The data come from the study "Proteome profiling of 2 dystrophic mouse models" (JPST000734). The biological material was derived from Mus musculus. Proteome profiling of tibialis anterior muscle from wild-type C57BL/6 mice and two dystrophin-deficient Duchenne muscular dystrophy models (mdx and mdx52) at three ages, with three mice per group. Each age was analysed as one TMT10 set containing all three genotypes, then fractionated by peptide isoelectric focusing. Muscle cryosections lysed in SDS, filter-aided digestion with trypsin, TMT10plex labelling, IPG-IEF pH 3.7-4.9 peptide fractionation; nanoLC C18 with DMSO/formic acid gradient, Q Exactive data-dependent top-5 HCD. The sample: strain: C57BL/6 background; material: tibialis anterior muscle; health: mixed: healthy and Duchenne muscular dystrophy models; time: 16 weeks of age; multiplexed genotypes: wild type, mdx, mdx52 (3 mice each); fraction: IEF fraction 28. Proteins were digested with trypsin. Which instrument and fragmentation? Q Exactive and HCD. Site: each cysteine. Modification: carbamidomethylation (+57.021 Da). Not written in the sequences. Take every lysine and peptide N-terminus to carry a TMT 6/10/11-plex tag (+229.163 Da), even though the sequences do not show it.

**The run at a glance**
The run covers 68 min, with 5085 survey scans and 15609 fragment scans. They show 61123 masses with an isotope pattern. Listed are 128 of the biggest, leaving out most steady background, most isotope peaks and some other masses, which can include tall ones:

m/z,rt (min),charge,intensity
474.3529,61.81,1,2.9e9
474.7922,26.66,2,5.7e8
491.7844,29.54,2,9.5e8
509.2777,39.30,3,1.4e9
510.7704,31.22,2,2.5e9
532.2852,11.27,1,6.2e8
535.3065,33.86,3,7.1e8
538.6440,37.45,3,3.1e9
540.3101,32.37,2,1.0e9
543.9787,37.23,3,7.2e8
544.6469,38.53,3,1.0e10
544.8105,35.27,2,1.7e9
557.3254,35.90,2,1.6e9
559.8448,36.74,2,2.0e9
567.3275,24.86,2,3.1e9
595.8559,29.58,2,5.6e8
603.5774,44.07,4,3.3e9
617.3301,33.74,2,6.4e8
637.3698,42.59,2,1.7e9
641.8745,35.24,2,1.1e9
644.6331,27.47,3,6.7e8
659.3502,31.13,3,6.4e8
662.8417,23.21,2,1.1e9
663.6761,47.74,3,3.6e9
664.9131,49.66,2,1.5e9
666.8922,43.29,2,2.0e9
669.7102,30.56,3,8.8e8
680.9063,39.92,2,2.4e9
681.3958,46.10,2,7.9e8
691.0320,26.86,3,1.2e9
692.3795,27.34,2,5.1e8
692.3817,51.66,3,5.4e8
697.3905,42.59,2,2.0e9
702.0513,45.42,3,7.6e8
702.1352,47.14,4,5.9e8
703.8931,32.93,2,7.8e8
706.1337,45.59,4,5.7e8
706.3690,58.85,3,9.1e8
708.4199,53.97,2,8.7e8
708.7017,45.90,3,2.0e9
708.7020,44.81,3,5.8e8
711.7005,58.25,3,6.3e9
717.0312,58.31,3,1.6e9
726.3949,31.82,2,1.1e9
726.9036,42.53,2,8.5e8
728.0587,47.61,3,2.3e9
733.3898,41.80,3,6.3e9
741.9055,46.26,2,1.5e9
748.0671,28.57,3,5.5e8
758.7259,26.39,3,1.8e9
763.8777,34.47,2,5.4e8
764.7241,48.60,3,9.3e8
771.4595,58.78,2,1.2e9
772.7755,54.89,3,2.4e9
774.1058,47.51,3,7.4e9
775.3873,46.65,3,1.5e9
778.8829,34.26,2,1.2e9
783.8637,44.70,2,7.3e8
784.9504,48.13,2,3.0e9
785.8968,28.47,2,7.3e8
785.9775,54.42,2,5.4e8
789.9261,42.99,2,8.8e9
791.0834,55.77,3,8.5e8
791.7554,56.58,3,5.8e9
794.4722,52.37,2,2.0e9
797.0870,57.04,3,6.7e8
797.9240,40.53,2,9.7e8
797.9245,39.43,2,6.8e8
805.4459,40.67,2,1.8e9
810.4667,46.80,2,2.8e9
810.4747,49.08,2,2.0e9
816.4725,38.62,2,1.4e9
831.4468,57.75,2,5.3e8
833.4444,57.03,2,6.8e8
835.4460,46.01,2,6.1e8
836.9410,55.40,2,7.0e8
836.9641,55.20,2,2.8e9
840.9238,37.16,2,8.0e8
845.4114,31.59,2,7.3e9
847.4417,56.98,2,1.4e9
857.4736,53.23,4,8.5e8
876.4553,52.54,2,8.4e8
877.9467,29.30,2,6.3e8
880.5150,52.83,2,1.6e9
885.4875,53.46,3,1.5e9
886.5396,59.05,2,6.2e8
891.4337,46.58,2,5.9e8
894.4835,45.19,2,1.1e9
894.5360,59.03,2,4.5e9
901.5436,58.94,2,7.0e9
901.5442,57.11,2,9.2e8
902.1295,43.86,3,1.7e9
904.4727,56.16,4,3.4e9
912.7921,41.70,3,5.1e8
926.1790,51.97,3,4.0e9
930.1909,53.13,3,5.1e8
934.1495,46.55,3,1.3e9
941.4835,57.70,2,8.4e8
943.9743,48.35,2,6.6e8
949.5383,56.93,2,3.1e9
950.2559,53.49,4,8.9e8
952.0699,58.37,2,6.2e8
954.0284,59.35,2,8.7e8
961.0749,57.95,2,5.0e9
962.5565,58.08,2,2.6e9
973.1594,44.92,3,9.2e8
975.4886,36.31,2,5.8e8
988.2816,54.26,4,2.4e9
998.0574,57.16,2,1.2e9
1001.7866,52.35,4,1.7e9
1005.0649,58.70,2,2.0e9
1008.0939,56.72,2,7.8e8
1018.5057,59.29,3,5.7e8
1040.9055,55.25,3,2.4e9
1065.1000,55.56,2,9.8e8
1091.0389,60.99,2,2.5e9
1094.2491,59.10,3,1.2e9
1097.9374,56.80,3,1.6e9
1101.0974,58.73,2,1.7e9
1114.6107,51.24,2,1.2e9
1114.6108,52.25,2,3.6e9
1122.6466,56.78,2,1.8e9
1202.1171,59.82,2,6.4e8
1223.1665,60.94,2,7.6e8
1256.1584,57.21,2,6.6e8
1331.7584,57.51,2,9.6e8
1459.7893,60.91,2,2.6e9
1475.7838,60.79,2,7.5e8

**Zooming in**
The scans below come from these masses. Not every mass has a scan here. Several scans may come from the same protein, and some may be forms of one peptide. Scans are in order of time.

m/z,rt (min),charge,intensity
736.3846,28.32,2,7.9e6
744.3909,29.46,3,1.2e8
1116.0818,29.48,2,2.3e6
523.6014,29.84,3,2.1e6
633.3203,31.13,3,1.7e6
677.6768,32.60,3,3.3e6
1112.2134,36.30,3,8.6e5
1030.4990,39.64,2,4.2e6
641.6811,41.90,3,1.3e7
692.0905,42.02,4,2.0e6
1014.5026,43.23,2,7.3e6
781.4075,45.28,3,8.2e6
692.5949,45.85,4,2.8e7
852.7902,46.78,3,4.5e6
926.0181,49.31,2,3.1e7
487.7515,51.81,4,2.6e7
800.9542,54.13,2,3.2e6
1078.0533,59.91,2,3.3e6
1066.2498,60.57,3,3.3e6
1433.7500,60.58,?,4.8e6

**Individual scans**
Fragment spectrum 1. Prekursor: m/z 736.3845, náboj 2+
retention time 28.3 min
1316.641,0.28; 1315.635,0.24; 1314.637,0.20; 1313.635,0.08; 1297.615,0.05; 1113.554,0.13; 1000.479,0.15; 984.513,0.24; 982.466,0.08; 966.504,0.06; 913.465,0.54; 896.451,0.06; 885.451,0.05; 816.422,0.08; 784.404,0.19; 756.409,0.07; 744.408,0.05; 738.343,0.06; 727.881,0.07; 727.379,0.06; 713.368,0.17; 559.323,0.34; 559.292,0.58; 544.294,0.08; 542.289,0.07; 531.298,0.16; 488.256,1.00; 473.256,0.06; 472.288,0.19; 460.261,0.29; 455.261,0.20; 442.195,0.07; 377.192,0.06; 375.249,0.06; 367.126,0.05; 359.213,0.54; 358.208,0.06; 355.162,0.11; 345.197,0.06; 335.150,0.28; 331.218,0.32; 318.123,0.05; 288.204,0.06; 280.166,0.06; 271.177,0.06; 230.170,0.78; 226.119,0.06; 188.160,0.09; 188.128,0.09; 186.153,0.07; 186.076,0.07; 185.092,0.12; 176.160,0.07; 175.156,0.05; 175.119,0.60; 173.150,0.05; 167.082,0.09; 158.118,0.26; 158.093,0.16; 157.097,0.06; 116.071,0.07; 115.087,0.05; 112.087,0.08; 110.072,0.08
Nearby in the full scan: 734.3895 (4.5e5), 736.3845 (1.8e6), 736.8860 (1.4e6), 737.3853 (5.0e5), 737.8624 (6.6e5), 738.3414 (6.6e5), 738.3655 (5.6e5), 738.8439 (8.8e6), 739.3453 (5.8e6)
Suggested sequence: EEAPGAESPSLR
ID confidence: 99%
Protein: Transmembrane and ubiquitin-like domain-containing protein 1 (Tmub1, Q9JMG3)
Fragment annotation: 112.087 -> Imm-R-NH3, 157.097 -> SP-CO internal, 158.093 -> y1-NH3, 167.082 -> SP-H2O internal, 175.119 -> y1, 185.092 -> SP internal, 226.119 -> APG internal, 230.170 -> whole tag, 271.177 -> y2-NH3, 288.204 -> y2, 331.218 -> a1, 355.162 -> EAPG internal, 358.208 -> y3-NH3, 359.213 -> b1, 442.195 -> PGAES internal, 455.261 -> y4-NH3, 460.261 -> a2, 472.288 -> y4, 488.256 -> b2, 531.298 -> a3, 542.289 -> y5-NH3, 559.292 -> b3, 559.323 -> y5, 713.368 -> b5, 727.379 -> parent-H2O 2+, 727.881 -> parent-H2O 2+ 13C, 756.409 -> a6, 784.404 -> b6, 816.422 -> y8, 896.451 -> y9-NH3, 966.504 -> y10-H2O, 982.466 -> b8-H2O, 984.513 -> y10, 1000.479 -> b8, 1113.554 -> y11

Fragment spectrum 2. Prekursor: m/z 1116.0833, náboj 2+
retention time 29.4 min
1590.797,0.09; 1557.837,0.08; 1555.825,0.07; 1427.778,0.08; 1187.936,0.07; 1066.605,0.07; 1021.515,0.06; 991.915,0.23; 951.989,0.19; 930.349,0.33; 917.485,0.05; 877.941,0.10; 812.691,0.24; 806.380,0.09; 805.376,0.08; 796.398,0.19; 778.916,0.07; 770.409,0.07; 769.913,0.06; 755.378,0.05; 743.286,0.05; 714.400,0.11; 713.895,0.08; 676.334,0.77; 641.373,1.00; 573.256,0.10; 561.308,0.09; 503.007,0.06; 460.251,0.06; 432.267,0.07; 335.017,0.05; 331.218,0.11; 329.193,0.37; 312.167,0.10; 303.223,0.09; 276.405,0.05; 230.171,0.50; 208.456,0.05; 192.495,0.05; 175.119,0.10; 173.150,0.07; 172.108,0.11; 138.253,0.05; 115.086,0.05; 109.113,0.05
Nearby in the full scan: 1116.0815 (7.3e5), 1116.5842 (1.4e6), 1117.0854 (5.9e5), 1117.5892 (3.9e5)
Suggested sequence: TTEDEPSEKDALQPGR
ID confidence: 99%
Protein: Fructose-1,6-bisphosphatase isozyme 2 (Fbp2, P70695)
Fragment annotation: 175.119 -> y1, 230.171 -> whole tag, 303.223 -> a1, 312.167 -> y3-NH3, 329.193 -> y3, 331.218 -> b1, 432.267 -> b2, 561.308 -> b3, 641.373 -> y6, 676.334 -> b4, 713.895 -> y11 2+, 714.400 -> y11 2+ 13C, 805.376 -> b5, 951.989 -> b13 2+, 1555.825 -> y12, 1590.797 -> b10

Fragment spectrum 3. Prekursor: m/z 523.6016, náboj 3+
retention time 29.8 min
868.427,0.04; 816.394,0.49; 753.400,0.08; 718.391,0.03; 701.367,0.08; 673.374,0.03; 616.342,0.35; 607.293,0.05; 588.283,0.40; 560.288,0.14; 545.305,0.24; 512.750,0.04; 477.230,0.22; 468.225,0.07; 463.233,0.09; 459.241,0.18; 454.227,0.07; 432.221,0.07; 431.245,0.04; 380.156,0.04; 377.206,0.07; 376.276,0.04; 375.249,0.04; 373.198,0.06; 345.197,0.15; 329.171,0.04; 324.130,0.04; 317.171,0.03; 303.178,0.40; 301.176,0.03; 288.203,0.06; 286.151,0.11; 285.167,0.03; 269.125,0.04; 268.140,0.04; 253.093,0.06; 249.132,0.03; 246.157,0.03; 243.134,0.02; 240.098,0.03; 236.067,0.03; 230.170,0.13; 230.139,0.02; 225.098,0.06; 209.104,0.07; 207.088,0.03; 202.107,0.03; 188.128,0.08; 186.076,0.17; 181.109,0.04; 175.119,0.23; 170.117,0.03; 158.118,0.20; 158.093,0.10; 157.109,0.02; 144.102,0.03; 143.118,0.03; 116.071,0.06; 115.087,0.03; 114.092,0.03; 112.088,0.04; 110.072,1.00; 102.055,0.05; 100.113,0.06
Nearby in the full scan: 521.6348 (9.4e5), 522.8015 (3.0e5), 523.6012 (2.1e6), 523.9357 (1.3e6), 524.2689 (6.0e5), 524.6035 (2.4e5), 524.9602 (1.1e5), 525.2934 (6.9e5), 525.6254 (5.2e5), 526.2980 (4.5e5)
Suggested sequence: DNELN(deam)HAIEQR
ID confidence: 99%
Protein: Myopalladin (Mypn, Q5DTJ9)
Fragment annotation: 102.055 -> Imm-E, 110.072 -> Imm-H, 112.088 -> Imm-R-NH3, 157.109 -> y1-H2O, 158.093 -> y1-NH3, 175.119 -> y1, 181.109 -> HA-CO internal, 209.104 -> HA internal, 225.098 -> N(deam)H-CO internal, 230.170 -> whole tag, 243.134 -> EL internal, 253.093 -> N(deam)H internal, 285.167 -> y2-H2O, 286.151 -> y2-NH3, 303.178 -> y2, 324.130 -> N(deam)HA internal, 345.197 -> b1, 377.206 -> y6 2+, 431.245 -> a2, 432.221 -> y3, 459.241 -> b2, 468.225 -> b6-H2O 2+, 477.230 -> b6 2+, 512.750 -> b7 2+, 545.305 -> y4, 560.288 -> a3, 588.283 -> b3, 616.342 -> y5, 673.374 -> a4, 701.367 -> b4, 753.400 -> y6, 816.394 -> b5, 868.427 -> y7

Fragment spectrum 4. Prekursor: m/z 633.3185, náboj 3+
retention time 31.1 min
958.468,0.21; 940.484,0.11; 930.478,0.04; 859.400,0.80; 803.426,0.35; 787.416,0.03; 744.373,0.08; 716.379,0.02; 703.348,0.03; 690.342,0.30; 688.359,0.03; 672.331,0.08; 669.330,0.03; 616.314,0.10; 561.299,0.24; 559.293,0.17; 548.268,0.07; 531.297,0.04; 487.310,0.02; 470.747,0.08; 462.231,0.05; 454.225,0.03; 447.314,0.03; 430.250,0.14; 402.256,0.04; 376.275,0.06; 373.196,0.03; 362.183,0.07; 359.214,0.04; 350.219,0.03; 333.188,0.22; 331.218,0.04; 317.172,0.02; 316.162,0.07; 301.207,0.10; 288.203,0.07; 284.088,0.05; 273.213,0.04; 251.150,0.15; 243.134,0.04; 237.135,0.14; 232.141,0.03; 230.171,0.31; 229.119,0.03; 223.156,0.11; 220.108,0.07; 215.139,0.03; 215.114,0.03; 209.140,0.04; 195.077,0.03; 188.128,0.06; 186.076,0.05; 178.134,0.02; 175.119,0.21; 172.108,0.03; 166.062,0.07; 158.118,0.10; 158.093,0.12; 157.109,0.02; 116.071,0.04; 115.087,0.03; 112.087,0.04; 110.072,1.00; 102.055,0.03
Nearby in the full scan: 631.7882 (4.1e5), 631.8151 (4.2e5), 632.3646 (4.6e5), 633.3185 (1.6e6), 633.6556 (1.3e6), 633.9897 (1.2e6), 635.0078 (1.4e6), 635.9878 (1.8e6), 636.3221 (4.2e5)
Suggested sequence: AEEGQDVHLEVETGR
ID confidence: 99%
Protein: Obscurin-like protein 1 (Obsl1, D3YYU8)
Fragment annotation: 102.055 -> Imm-E, 110.072 -> Imm-H, 112.087 -> Imm-R-NH3, 157.109 -> y1-H2O, 158.093 -> y1-NH3, 175.119 -> y1, 209.140 -> VH-CO internal, 215.114 -> y2-NH3, 215.139 -> LE-CO internal, 223.156 -> HL-CO internal, 229.119 -> EV internal, 230.171 -> whole tag, 232.141 -> y2, 237.135 -> VH internal, 243.134 -> LE internal, 251.150 -> HL internal, 273.213 -> a1, 301.207 -> b1, 316.162 -> y3-NH3, 333.188 -> y3, 350.219 -> VHL internal, 402.256 -> a2, 430.250 -> b2, 462.231 -> y4, 470.747 -> y8 2+, 531.297 -> a3, 548.268 -> b8 2+, 559.293 -> b3, 561.299 -> y5, 616.314 -> b4, 669.330 -> b10 2+, 672.331 -> y6-H2O, 690.342 -> y6, 716.379 -> a5, 744.373 -> b5, 803.426 -> y7, 859.400 -> b6, 930.478 -> a7, 940.484 -> y8, 958.468 -> b7

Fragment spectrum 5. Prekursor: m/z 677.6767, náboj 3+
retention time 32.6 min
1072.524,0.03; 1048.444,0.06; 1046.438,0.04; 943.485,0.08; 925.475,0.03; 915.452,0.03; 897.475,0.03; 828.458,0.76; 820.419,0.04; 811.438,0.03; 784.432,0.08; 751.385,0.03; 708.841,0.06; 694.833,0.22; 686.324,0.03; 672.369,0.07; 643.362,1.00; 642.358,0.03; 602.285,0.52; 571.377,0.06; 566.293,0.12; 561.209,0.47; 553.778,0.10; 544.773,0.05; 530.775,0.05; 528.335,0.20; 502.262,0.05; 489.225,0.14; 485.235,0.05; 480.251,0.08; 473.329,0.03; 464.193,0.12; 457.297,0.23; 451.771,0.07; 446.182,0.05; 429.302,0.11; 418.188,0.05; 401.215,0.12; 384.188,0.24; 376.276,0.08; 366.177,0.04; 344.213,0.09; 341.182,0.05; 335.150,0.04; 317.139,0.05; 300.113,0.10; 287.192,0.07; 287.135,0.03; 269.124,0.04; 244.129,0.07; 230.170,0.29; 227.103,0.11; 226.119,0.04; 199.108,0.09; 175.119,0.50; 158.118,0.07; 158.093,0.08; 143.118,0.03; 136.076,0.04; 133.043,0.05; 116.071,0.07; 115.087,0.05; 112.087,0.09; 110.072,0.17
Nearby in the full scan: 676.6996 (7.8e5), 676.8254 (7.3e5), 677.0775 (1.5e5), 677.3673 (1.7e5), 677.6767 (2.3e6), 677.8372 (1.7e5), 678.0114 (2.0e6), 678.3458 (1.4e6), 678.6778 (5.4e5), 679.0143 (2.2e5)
Suggested sequence: GGLADCREN(deam)GVGITPER
ID confidence: 99%
Protein: Microtubule-associated protein (Map4, A0A0G2JFH2)
Fragment annotation: 112.087 -> Imm-R-NH3, 133.043 -> Imm-C(cam), 158.093 -> y1-NH3, 175.119 -> y1, 199.108 -> TP internal, 227.103 -> PE internal, 230.170 -> whole tag, 287.135 -> y2-NH3, 287.192 -> b1, 317.139 -> CR internal, 344.213 -> b2, 384.188 -> y3-NH3, 401.215 -> y3, 429.302 -> a3, 446.182 -> CRE internal, 457.297 -> b3, 480.251 -> b7 2+, 485.235 -> y4-NH3, 502.262 -> y4, 528.335 -> b4, 544.773 -> b8 2+, 561.209 -> DCRE internal, 602.285 -> b9 2+, 643.362 -> b5, 672.369 -> y6, 686.324 -> y12-NH3 2+, 694.833 -> y12 2+, 708.841 -> b12 2+, 811.438 -> y8-NH3, 828.458 -> y8, 925.475 -> y9-H2O, 943.485 -> y9, 1072.524 -> y10

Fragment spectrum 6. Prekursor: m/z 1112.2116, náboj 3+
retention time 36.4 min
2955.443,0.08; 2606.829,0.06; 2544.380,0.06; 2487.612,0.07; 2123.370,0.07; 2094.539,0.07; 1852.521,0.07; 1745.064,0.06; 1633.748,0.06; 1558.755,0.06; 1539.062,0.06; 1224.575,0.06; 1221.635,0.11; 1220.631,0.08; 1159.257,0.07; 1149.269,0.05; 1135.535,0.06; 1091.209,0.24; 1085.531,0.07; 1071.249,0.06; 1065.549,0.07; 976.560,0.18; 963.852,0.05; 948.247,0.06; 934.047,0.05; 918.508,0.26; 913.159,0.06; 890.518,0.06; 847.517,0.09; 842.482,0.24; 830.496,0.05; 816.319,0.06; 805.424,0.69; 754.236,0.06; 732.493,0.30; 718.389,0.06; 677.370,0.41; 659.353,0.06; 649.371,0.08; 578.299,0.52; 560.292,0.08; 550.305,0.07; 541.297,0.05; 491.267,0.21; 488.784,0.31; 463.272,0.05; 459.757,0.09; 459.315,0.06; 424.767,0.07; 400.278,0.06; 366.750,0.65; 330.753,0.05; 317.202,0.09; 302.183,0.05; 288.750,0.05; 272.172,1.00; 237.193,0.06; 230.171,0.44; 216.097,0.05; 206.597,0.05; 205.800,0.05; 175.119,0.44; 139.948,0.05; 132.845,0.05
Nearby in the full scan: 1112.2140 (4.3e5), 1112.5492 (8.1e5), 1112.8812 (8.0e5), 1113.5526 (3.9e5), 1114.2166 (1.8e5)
Suggested sequence: SSSSVQLM(ox)ESSESTNTTIEDEDTKVR
ID confidence: 90%
Protein: Isoform Alpha KAP of Calcium/calmodulin-dependent protein kinase type II subunit alpha (Camk2a, P11798-2)
Fragment annotation: 175.119 -> y1, 216.097 -> TN internal, 230.171 -> whole tag, 317.202 -> b1, 366.750 -> y4 2+, 459.315 -> TK internal, 463.272 -> a3, 488.784 -> y6 2+, 491.267 -> b3, 550.305 -> a4, 560.292 -> b4-H2O, 578.299 -> b4, 649.371 -> a5, 659.353 -> b5-H2O, 677.370 -> b5, 732.493 -> y4, 805.424 -> b6, 830.496 -> y5-NH3, 847.517 -> y5, 890.518 -> a7, 918.508 -> b7, 976.560 -> y6, 1065.549 -> b8, 1135.535 -> y18 2+, 1220.631 -> y8, 1221.635 -> y8 13C

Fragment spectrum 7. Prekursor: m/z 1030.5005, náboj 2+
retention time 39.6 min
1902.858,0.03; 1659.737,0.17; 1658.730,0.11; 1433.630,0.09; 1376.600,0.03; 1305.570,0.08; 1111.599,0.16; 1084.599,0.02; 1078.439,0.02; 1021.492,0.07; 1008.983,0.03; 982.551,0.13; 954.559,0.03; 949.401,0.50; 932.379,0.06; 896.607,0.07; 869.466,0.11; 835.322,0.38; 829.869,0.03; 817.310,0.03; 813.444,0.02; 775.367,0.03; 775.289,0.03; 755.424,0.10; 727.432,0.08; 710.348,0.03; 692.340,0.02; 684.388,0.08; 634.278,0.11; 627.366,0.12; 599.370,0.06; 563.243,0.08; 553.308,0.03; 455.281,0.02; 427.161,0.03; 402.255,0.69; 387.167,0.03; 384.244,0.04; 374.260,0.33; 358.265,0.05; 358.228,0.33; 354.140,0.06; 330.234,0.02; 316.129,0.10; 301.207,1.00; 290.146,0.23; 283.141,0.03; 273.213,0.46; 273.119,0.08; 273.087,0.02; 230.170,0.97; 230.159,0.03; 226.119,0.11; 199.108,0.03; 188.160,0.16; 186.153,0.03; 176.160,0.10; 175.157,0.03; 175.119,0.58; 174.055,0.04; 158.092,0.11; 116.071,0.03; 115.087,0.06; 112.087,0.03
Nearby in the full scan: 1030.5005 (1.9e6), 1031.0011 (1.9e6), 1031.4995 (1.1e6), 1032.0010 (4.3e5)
Suggested sequence: ATPQGAGGLEPW(diox)AGSEDR
ID confidence: 90%
Protein: Immunoglobulin-like and fibronectin type III domain-containing protein 1 (Igfn1, Q3KNY0)
Fragment annotation: 112.087 -> Imm-R-NH3, 158.092 -> y1-NH3, 175.119 -> y1, 199.108 -> TP internal, 226.119 -> PQ internal, 230.170 -> whole tag, 273.119 -> y2-NH3, 273.213 -> a1, 283.141 -> PQG internal, 290.146 -> y2, 301.207 -> b1, 316.129 -> PW(diox) internal, 374.260 -> a2, 384.244 -> b2-H2O, 387.167 -> PW(diox)A internal, 402.255 -> b2, 563.243 -> y5, 599.370 -> a4, 627.366 -> b4, 634.278 -> y6, 684.388 -> b5, 727.432 -> a6, 755.424 -> b6, 829.869 -> y16 2+, 835.322 -> y7-NH3, 869.466 -> b8, 932.379 -> y8-NH3, 949.401 -> y8, 954.559 -> a9, 982.551 -> b9, 1021.492 -> parent-H2O 2+, 1078.439 -> y9, 1111.599 -> b10, 1305.570 -> y12, 1376.600 -> y13, 1433.630 -> y14, 1658.730 -> y16, 1659.737 -> y16 13C

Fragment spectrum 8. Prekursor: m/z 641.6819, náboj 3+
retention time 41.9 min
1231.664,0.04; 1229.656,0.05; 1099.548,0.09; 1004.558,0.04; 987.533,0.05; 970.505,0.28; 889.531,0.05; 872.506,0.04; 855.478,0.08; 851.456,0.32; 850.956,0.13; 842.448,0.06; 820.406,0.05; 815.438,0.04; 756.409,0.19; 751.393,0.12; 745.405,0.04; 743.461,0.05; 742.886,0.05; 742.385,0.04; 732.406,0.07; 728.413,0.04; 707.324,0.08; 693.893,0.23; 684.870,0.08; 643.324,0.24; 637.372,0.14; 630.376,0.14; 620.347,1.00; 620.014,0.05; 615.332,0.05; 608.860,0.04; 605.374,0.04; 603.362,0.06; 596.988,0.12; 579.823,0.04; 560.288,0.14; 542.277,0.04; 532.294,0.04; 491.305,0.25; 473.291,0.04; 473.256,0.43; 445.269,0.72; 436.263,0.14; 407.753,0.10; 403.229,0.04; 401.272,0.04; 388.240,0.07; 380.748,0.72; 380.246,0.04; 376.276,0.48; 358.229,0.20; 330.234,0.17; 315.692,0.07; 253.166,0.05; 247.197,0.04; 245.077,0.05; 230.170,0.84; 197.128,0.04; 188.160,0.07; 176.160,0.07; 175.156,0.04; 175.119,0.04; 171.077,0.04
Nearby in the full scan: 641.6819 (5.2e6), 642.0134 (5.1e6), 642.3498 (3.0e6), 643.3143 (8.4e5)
Suggested sequence: QDSM(ox)LVDELRDK
ID confidence: 99%
Protein: Eosinophil peroxidase (Epx, P49290)
Fragment annotation: 230.170 -> whole tag, 245.077 -> DE internal, 315.692 -> y3-NH3 2+, 330.234 -> a1, 358.229 -> b1, 376.276 -> y1, 380.748 -> y4 2+, 436.263 -> y5-H2O 2+, 445.269 -> y5 2+, 473.256 -> b2, 473.291 -> y2-H2O, 491.305 -> y2, 532.294 -> a3, 542.277 -> b3-H2O, 560.288 -> b3, 608.860 -> y8 2+, 620.347 -> parent-CH4SO 3+, 630.376 -> y3-NH3, 643.324 -> b4-CH4SO, 707.324 -> b4, 743.461 -> y4-NH3, 756.409 -> b5-CH4SO, 820.406 -> b5, 855.478 -> b6-CH4SO, 872.506 -> y5-NH3, 889.531 -> y5, 970.505 -> b7-CH4SO, 987.533 -> y6-NH3, 1004.558 -> y6, 1099.548 -> b8-CH4SO

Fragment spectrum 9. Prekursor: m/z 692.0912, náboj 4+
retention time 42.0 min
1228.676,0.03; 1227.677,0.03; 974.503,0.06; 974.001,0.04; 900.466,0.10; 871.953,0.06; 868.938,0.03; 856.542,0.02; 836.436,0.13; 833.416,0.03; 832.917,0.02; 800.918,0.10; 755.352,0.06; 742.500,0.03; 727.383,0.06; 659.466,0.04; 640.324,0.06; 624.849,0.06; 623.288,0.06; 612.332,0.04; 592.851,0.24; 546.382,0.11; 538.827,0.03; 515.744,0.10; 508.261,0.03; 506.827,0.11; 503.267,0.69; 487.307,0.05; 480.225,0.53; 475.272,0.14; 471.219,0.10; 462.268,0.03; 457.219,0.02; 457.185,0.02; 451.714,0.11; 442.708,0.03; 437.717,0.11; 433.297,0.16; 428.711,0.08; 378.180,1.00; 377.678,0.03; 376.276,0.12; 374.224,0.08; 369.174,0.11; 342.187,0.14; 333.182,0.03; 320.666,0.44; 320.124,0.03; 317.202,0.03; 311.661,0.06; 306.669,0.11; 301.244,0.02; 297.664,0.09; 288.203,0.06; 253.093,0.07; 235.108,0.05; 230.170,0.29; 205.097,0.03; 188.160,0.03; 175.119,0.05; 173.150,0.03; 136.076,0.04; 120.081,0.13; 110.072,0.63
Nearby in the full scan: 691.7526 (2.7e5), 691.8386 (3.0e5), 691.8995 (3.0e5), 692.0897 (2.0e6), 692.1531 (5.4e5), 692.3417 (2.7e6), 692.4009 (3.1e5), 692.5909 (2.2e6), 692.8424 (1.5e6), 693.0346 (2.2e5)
Suggested sequence: SGEHDFGAAFDGD(-h2o)GDRNM(ox)ILGK
ID confidence: 45%
Competing matches: SGEHDFGAAFD(-h2o)GDGDRNM(ox)ILGK (prob. 40%)
Too few site-determining ions to place the modification firmly.
Protein: Phosphoglucomutase-1 (Pgm1, Q9D0F9)
Fragment annotation, taking the likeliest candidate: 110.072 -> Imm-H, 120.081 -> Imm-F, 205.097 -> FG internal, 230.170 -> whole tag, 253.093 -> HD internal, 311.661 -> b4-H2O 2+, 317.202 -> b1, 320.124 -> DFG internal, 320.666 -> b4 2+, 369.174 -> b5-H2O 2+, 374.224 -> b2, 376.276 -> y1, 378.180 -> b5 2+, 433.297 -> y2, 442.708 -> b6-H2O 2+, 451.714 -> b6 2+, 457.185 -> HDFG internal, 471.219 -> b7-H2O 2+, 475.272 -> a3, 480.225 -> b7 2+, 503.267 -> b3, 506.827 -> y7-CH4SO 2+, 515.744 -> b8 2+, 538.827 -> y7 2+, 546.382 -> y3, 592.851 -> y9-CH4SO 2+, 612.332 -> a4, 624.849 -> y9 2+, 640.324 -> b4, 659.466 -> y4, 742.500 -> y5-CH4SO, 755.352 -> b5, 800.918 -> y13-CH4SO 2+, 832.917 -> y13 2+, 833.416 -> y13 2+ 13C, 856.542 -> y6-CH4SO

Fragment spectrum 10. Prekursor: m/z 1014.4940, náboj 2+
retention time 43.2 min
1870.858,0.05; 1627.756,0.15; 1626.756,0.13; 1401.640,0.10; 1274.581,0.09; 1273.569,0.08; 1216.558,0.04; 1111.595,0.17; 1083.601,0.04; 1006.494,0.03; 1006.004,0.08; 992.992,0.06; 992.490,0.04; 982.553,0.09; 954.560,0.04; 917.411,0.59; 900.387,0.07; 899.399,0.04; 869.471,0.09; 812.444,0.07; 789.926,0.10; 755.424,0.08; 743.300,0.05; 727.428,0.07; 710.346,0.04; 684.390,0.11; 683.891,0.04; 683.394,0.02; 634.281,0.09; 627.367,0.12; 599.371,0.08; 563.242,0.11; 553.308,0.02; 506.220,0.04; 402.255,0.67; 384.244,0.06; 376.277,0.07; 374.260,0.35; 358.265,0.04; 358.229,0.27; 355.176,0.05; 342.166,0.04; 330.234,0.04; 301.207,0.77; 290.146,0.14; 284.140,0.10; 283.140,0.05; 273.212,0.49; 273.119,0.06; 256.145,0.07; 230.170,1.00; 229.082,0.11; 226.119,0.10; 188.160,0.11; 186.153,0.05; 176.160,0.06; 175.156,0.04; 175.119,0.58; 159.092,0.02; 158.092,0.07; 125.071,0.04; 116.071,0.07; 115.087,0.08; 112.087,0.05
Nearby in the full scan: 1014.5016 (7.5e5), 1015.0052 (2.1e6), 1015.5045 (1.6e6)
Against scan 7, the neutral mass is about 32.01 Da lighter. Shared peaks include that scan's b6, b8, b9, b10, y1, y2, y5 and y6. Shifted by that mass: scan 7's y14 to 1401.640.
Suggested sequence: ATPQGAGGLEPWAGSEDR
ID confidence: 90%
Protein: Immunoglobulin-like and fibronectin type III domain-containing protein 1 (Igfn1, Q3KNY0)
Fragment annotation: 112.087 -> Imm-R-NH3, 158.092 -> y1-NH3, 159.092 -> Imm-W, 175.119 -> y1, 226.119 -> PQ internal, 230.170 -> whole tag, 256.145 -> PW-CO internal, 273.119 -> y2-NH3, 273.212 -> a1, 283.140 -> PQG internal, 284.140 -> PW internal, 290.146 -> y2, 301.207 -> b1, 355.176 -> PWA internal, 374.260 -> a2, 384.244 -> b2-H2O, 402.255 -> b2, 506.220 -> y4, 563.242 -> y5, 599.371 -> a4, 627.367 -> b4, 634.281 -> y6, 684.390 -> b5, 727.428 -> a6, 755.424 -> b6, 812.444 -> b7, 869.471 -> b8, 899.399 -> y8-H2O, 900.387 -> y8-NH3, 917.411 -> y8, 954.560 -> a9, 982.553 -> b9, 1083.601 -> a10, 1111.595 -> b10, 1216.558 -> y11, 1401.640 -> y14, 1626.756 -> y16, 1627.756 -> y16 13C

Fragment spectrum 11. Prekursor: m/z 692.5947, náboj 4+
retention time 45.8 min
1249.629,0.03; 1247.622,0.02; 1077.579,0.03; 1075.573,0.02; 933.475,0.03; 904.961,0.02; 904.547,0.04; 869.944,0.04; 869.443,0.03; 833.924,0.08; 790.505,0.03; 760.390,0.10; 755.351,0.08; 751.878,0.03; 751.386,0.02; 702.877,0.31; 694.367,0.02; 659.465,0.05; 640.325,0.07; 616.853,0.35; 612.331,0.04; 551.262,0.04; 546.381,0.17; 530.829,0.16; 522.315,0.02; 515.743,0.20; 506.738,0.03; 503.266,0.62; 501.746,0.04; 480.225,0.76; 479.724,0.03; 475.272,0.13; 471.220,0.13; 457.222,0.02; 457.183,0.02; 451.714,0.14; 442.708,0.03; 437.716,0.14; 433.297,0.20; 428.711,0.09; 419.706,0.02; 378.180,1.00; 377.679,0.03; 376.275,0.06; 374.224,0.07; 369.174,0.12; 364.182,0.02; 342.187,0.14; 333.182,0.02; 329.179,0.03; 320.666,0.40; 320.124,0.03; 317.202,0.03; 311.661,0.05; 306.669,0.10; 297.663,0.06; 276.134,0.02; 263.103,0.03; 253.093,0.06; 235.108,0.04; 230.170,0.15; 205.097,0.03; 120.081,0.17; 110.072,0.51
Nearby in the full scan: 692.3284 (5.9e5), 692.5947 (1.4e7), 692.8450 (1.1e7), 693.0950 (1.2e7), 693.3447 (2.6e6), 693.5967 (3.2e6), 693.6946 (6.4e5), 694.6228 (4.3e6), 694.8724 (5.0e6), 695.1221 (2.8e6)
Suggested sequence: SGEHDFGAAFDGDGDRNMILGK
ID confidence: 99%
Protein: Phosphoglucomutase-1 (Pgm1, Q9D0F9)
Fragment annotation: 110.072 -> Imm-H, 120.081 -> Imm-F, 205.097 -> FG internal, 230.170 -> whole tag, 235.108 -> DF-CO internal, 253.093 -> HD internal, 263.103 -> DF internal, 276.134 -> FGA internal, 311.661 -> b4-H2O 2+, 317.202 -> b1, 320.124 -> DFG internal, 320.666 -> b4 2+, 369.174 -> b5-H2O 2+, 374.224 -> b2, 376.275 -> y1, 378.180 -> b5 2+, 433.297 -> y2, 442.708 -> b6-H2O 2+, 451.714 -> b6 2+, 457.183 -> HDFG internal, 471.220 -> b7-H2O 2+, 475.272 -> a3, 480.225 -> b7 2+, 503.266 -> b3, 506.738 -> b8-H2O 2+, 515.743 -> b8 2+, 522.315 -> y7-NH3 2+, 530.829 -> y7 2+, 546.381 -> y3, 551.262 -> b9 2+, 612.331 -> a4, 616.853 -> y9 2+, 640.325 -> b4, 659.465 -> y4, 694.367 -> y11-NH3 2+, 702.877 -> y11 2+, 751.386 -> y12-H2O 2+, 751.878 -> y12-NH3 2+, 755.351 -> b5, 760.390 -> y12 2+, 790.505 -> y5, 833.924 -> y13 2+, 869.443 -> y14 2+, 869.944 -> y14 2+ 13C, 904.547 -> y6, 904.961 -> y15 2+, 933.475 -> y16 2+

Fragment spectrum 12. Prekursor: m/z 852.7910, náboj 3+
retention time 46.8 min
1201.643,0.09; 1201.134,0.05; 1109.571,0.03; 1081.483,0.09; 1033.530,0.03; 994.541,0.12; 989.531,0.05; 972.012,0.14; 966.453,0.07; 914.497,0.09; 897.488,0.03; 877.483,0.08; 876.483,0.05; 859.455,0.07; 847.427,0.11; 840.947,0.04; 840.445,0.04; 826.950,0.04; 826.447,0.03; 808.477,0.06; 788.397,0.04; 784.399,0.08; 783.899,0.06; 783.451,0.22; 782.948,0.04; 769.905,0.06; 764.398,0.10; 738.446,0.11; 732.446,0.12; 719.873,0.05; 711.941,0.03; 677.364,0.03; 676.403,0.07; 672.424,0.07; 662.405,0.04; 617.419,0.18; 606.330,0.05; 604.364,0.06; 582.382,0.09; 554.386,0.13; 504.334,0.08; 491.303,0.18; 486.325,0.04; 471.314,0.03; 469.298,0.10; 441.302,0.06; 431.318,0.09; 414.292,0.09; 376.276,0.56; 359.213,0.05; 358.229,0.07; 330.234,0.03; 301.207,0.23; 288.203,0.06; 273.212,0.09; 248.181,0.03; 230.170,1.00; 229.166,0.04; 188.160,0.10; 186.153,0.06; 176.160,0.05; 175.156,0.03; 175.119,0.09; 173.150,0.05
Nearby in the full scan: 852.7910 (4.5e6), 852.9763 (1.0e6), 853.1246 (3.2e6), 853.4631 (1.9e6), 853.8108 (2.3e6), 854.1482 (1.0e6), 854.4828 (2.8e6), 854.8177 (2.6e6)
Suggested sequence: ALW(kyn)CSDDKQILSADDK
ID confidence: 90%
Protein: Serine-threonine kinase receptor-associated protein (Strap, Q9Z1Z2)
Fragment annotation: 230.170 -> whole tag, 273.212 -> a1, 301.207 -> b1, 376.276 -> y1, 414.292 -> b2, 491.303 -> y2, 604.364 -> b3, 606.330 -> y3, 677.364 -> y4, 719.873 -> b8 2+, 738.446 -> y9 2+, 764.398 -> b4, 783.899 -> b9 2+, 784.399 -> b9 2+ 13C, 840.445 -> b10 2+, 840.947 -> b10 2+ 13C, 877.483 -> y6, 966.453 -> b6, 1033.530 -> b14 2+, 1081.483 -> b7

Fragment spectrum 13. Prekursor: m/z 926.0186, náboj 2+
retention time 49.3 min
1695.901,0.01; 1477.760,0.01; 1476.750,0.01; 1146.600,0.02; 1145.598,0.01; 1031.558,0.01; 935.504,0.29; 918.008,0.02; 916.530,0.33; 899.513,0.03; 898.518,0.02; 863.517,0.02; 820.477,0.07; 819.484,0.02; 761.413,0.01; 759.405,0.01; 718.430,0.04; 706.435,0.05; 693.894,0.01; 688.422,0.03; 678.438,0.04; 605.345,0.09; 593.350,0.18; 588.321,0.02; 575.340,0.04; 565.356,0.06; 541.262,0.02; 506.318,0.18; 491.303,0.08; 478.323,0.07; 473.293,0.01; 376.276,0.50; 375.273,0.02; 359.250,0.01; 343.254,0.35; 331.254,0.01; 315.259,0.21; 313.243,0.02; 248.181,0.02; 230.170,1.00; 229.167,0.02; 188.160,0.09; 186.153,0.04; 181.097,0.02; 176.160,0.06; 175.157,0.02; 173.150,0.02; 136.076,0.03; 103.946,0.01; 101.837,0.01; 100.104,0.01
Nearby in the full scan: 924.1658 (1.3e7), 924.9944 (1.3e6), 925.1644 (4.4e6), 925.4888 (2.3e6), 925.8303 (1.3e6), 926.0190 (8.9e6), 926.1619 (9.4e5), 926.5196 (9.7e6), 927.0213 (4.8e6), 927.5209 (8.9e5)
Suggested sequence: LYSLNDPTLNDK
ID confidence: 99%
Protein: Popeye domain-containing protein 1 (Popdc1, Q9ES83)
Fragment annotation: 136.076 -> Imm-Y, 230.170 -> whole tag, 315.259 -> a1, 343.254 -> b1, 359.250 -> y1-NH3, 376.276 -> y1, 473.293 -> y2-H2O, 478.323 -> a2, 491.303 -> y2, 506.318 -> b2, 541.262 -> PTLND internal, 565.356 -> a3, 575.340 -> b3-H2O, 588.321 -> y3-NH3, 593.350 -> b3, 605.345 -> y3, 678.438 -> a4, 688.422 -> b4-H2O, 706.435 -> b4, 718.430 -> y4, 819.484 -> y5, 820.477 -> b5, 898.518 -> y6-H2O, 916.530 -> y6, 935.504 -> b6, 1031.558 -> y7, 1145.598 -> y8, 1146.600 -> y8 13C

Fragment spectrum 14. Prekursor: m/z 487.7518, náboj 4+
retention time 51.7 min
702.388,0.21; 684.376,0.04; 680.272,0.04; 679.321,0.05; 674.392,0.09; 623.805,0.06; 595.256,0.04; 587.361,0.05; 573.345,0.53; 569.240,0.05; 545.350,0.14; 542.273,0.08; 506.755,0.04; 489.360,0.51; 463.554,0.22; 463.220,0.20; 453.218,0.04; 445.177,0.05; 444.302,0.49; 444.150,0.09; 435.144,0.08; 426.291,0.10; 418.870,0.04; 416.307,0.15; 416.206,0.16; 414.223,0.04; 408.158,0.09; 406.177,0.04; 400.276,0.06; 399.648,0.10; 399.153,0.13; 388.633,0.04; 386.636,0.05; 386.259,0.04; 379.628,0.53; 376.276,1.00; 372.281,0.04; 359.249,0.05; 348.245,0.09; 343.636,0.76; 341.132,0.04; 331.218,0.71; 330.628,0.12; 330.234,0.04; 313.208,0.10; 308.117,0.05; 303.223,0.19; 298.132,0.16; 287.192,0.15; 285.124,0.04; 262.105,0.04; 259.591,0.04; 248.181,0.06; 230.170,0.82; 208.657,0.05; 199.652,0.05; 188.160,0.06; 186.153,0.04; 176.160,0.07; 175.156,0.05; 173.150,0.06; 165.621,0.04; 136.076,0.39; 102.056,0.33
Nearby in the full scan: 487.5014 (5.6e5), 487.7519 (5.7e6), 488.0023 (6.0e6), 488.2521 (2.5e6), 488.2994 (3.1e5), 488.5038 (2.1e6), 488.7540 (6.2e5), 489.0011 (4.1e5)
Suggested sequence: TIEEYAICPDLK plus a calcium ion in place of two protons (+37.947 Da), site not determined
ID confidence: 90%
Protein: Phosphoglucomutase-1 (Pgm1, Q9D0F9)
Fragment annotation: 102.056 -> Imm-E, 136.076 -> Imm-Y, 230.170 -> whole tag, 303.223 -> a1, 331.218 -> b1, 359.249 -> y1-NH3, 376.276 -> y1, 416.307 -> a2, 426.291 -> b2-H2O, 444.302 -> b2, 489.360 -> y2, 506.755 -> y6 2+, 542.273 -> y7 2+, 545.350 -> a3, 573.345 -> b3, 623.805 -> y8 2+, 674.392 -> a4, 679.321 -> y9-H2O 2+, 684.376 -> b4-H2O, 702.388 -> b4

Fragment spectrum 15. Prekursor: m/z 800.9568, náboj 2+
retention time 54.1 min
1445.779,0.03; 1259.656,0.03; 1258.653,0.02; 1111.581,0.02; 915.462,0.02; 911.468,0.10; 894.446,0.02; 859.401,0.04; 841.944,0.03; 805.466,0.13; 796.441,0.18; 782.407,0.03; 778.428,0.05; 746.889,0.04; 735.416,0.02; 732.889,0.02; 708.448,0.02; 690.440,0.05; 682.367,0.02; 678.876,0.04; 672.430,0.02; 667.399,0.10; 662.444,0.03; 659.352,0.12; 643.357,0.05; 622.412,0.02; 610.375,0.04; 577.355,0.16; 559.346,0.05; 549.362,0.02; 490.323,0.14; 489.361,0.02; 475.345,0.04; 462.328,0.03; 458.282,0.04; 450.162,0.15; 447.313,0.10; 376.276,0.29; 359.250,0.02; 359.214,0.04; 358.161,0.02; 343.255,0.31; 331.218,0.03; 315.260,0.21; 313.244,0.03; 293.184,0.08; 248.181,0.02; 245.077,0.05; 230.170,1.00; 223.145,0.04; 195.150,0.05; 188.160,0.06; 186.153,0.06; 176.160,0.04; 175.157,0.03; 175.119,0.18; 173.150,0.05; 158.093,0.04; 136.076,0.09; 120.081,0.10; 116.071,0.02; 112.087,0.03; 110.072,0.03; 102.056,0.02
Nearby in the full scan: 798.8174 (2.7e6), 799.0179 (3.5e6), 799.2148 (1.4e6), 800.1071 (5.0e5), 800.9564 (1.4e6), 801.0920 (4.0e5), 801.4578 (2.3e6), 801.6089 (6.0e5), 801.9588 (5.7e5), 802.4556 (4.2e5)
Suggested sequence: IFSLN(deam)EGYAK
ID confidence: 99%
Protein: Fructose-1,6-bisphosphatase isozyme 2 (Fbp2, P70695)
Fragment annotation: 102.056 -> Imm-E, 120.081 -> Imm-F, 136.076 -> Imm-Y, 230.170 -> whole tag, 245.077 -> N(deam)E internal, 315.260 -> a1, 343.255 -> b1, 358.161 -> LN(deam)E internal, 359.250 -> y1-NH3, 376.276 -> y1, 447.313 -> y2, 462.328 -> a2, 490.323 -> b2, 549.362 -> a3, 559.346 -> b3-H2O, 577.355 -> b3, 610.375 -> y3, 662.444 -> a4, 667.399 -> y4, 672.430 -> b4-H2O, 690.440 -> b4, 778.428 -> y5-H2O, 796.441 -> y5, 805.466 -> b5, 894.446 -> y6-NH3, 911.468 -> y6, 1111.581 -> y8, 1258.653 -> y9, 1259.656 -> y9 13C

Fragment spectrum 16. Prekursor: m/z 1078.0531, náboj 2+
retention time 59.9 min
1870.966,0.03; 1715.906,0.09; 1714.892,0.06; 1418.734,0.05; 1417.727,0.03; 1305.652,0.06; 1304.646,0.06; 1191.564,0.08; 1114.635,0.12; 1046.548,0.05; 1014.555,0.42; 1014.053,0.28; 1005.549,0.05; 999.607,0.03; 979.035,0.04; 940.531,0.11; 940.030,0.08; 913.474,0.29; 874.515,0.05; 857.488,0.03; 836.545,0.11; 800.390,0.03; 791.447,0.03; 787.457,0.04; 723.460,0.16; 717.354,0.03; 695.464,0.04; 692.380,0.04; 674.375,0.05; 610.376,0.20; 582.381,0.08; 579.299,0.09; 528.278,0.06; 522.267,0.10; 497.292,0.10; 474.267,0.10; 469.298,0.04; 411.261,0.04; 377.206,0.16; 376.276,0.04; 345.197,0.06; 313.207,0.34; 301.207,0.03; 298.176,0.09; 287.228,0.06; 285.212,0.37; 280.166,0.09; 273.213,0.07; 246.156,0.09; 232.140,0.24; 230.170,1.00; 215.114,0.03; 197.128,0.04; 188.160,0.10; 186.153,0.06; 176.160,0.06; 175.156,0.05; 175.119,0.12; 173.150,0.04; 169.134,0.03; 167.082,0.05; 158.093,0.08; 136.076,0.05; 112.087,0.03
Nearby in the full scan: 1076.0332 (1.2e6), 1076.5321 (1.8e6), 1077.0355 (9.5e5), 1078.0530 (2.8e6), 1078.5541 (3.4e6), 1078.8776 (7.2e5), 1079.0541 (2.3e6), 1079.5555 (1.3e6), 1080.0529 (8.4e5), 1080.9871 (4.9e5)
Suggested sequence: M(ox)PSLIIYDIM(ox)NELEGR
ID confidence: 90%
Protein: Small ribosomal subunit protein mS39 (Ptcd3, Q14C51)
Fragment annotation: 112.087 -> Imm-R-NH3, 136.076 -> Imm-Y, 158.093 -> y1-NH3, 175.119 -> y1, 215.114 -> y2-NH3, 230.170 -> whole tag, 232.140 -> y2, 377.206 -> b1, 497.292 -> b3-CH4SO, 610.376 -> b4-CH4SO, 674.375 -> b4, 717.354 -> y6, 723.460 -> b5-CH4SO, 787.457 -> b5, 800.390 -> y7-CH4SO, 836.545 -> b6-CH4SO, 913.474 -> y8-CH4SO, 999.607 -> b7-CH4SO, 1114.635 -> b8-CH4SO, 1191.564 -> y10-CH4SO, 1304.646 -> y11-CH4SO, 1305.652 -> y11-CH4SO 13C, 1417.727 -> y12-CH4SO, 1418.734 -> y12-CH4SO 13C, 1714.892 -> y15-CH4SO, 1715.906 -> y15-CH4SO 13C

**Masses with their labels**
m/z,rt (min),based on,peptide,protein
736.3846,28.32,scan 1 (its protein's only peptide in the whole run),EEAPGAESPSLR,Tmub1 (rests on one peptide)
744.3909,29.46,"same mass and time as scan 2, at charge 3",TTEDEPSEKDALQPGR,Fbp2
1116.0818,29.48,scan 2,TTEDEPSEKDALQPGR,Fbp2
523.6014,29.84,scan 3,DNELN(deam)HAIEQR,Mypn
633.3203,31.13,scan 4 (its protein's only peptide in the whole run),AEEGQDVHLEVETGR,Obsl1 (rests on one peptide)
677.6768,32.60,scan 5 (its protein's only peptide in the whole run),GGLADCREN(deam)GVGITPER,Map4 (rests on one peptide)
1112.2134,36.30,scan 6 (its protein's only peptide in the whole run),SSSSVQLM(ox)ESSESTNTTIEDEDTKVR,Camk2a (rests on one peptide)
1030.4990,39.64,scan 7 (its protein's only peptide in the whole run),ATPQGAGGLEPW(diox)AGSEDR,Igfn1 (rests on one peptide)
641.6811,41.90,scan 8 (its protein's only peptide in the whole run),QDSM(ox)LVDELRDK,Epx (rests on one peptide)
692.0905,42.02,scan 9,SGEHDFGAAFDGD(-h2o)GDRNM(ox)ILGK (site uncertain),Pgm1
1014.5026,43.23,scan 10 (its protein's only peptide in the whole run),ATPQGAGGLEPWAGSEDR,Igfn1 (rests on one peptide)
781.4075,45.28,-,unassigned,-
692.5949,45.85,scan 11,SGEHDFGAAFDGDGDRNMILGK,Pgm1
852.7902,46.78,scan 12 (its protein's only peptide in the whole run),ALW(kyn)CSDDKQILSADDK,Strap (rests on one peptide)
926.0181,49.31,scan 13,LYSLNDPTLNDK,Popdc1
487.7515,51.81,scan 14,TIEEYAICPDLK with a calcium ion in place of two protons (+37.947 Da) (unlocalised),Pgm1
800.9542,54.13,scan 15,IFSLN(deam)EGYAK,Fbp2
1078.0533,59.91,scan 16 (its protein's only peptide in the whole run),M(ox)PSLIIYDIM(ox)NELEGR,Ptcd3 (rests on one peptide)
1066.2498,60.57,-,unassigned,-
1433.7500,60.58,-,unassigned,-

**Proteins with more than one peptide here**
- Scans 2 and 15: 2 peptides of Fructose-1,6-bisphosphatase isozyme 2 (Fbp2, P70695). These scans cover residues 143-158 and 209-218 of its 339 residues.
- Scans 9, 11 and 14: 2 peptides of Phosphoglucomutase-1 (Pgm1, Q9D0F9). These scans cover residues 153-164 and 278-299 of its 562 residues.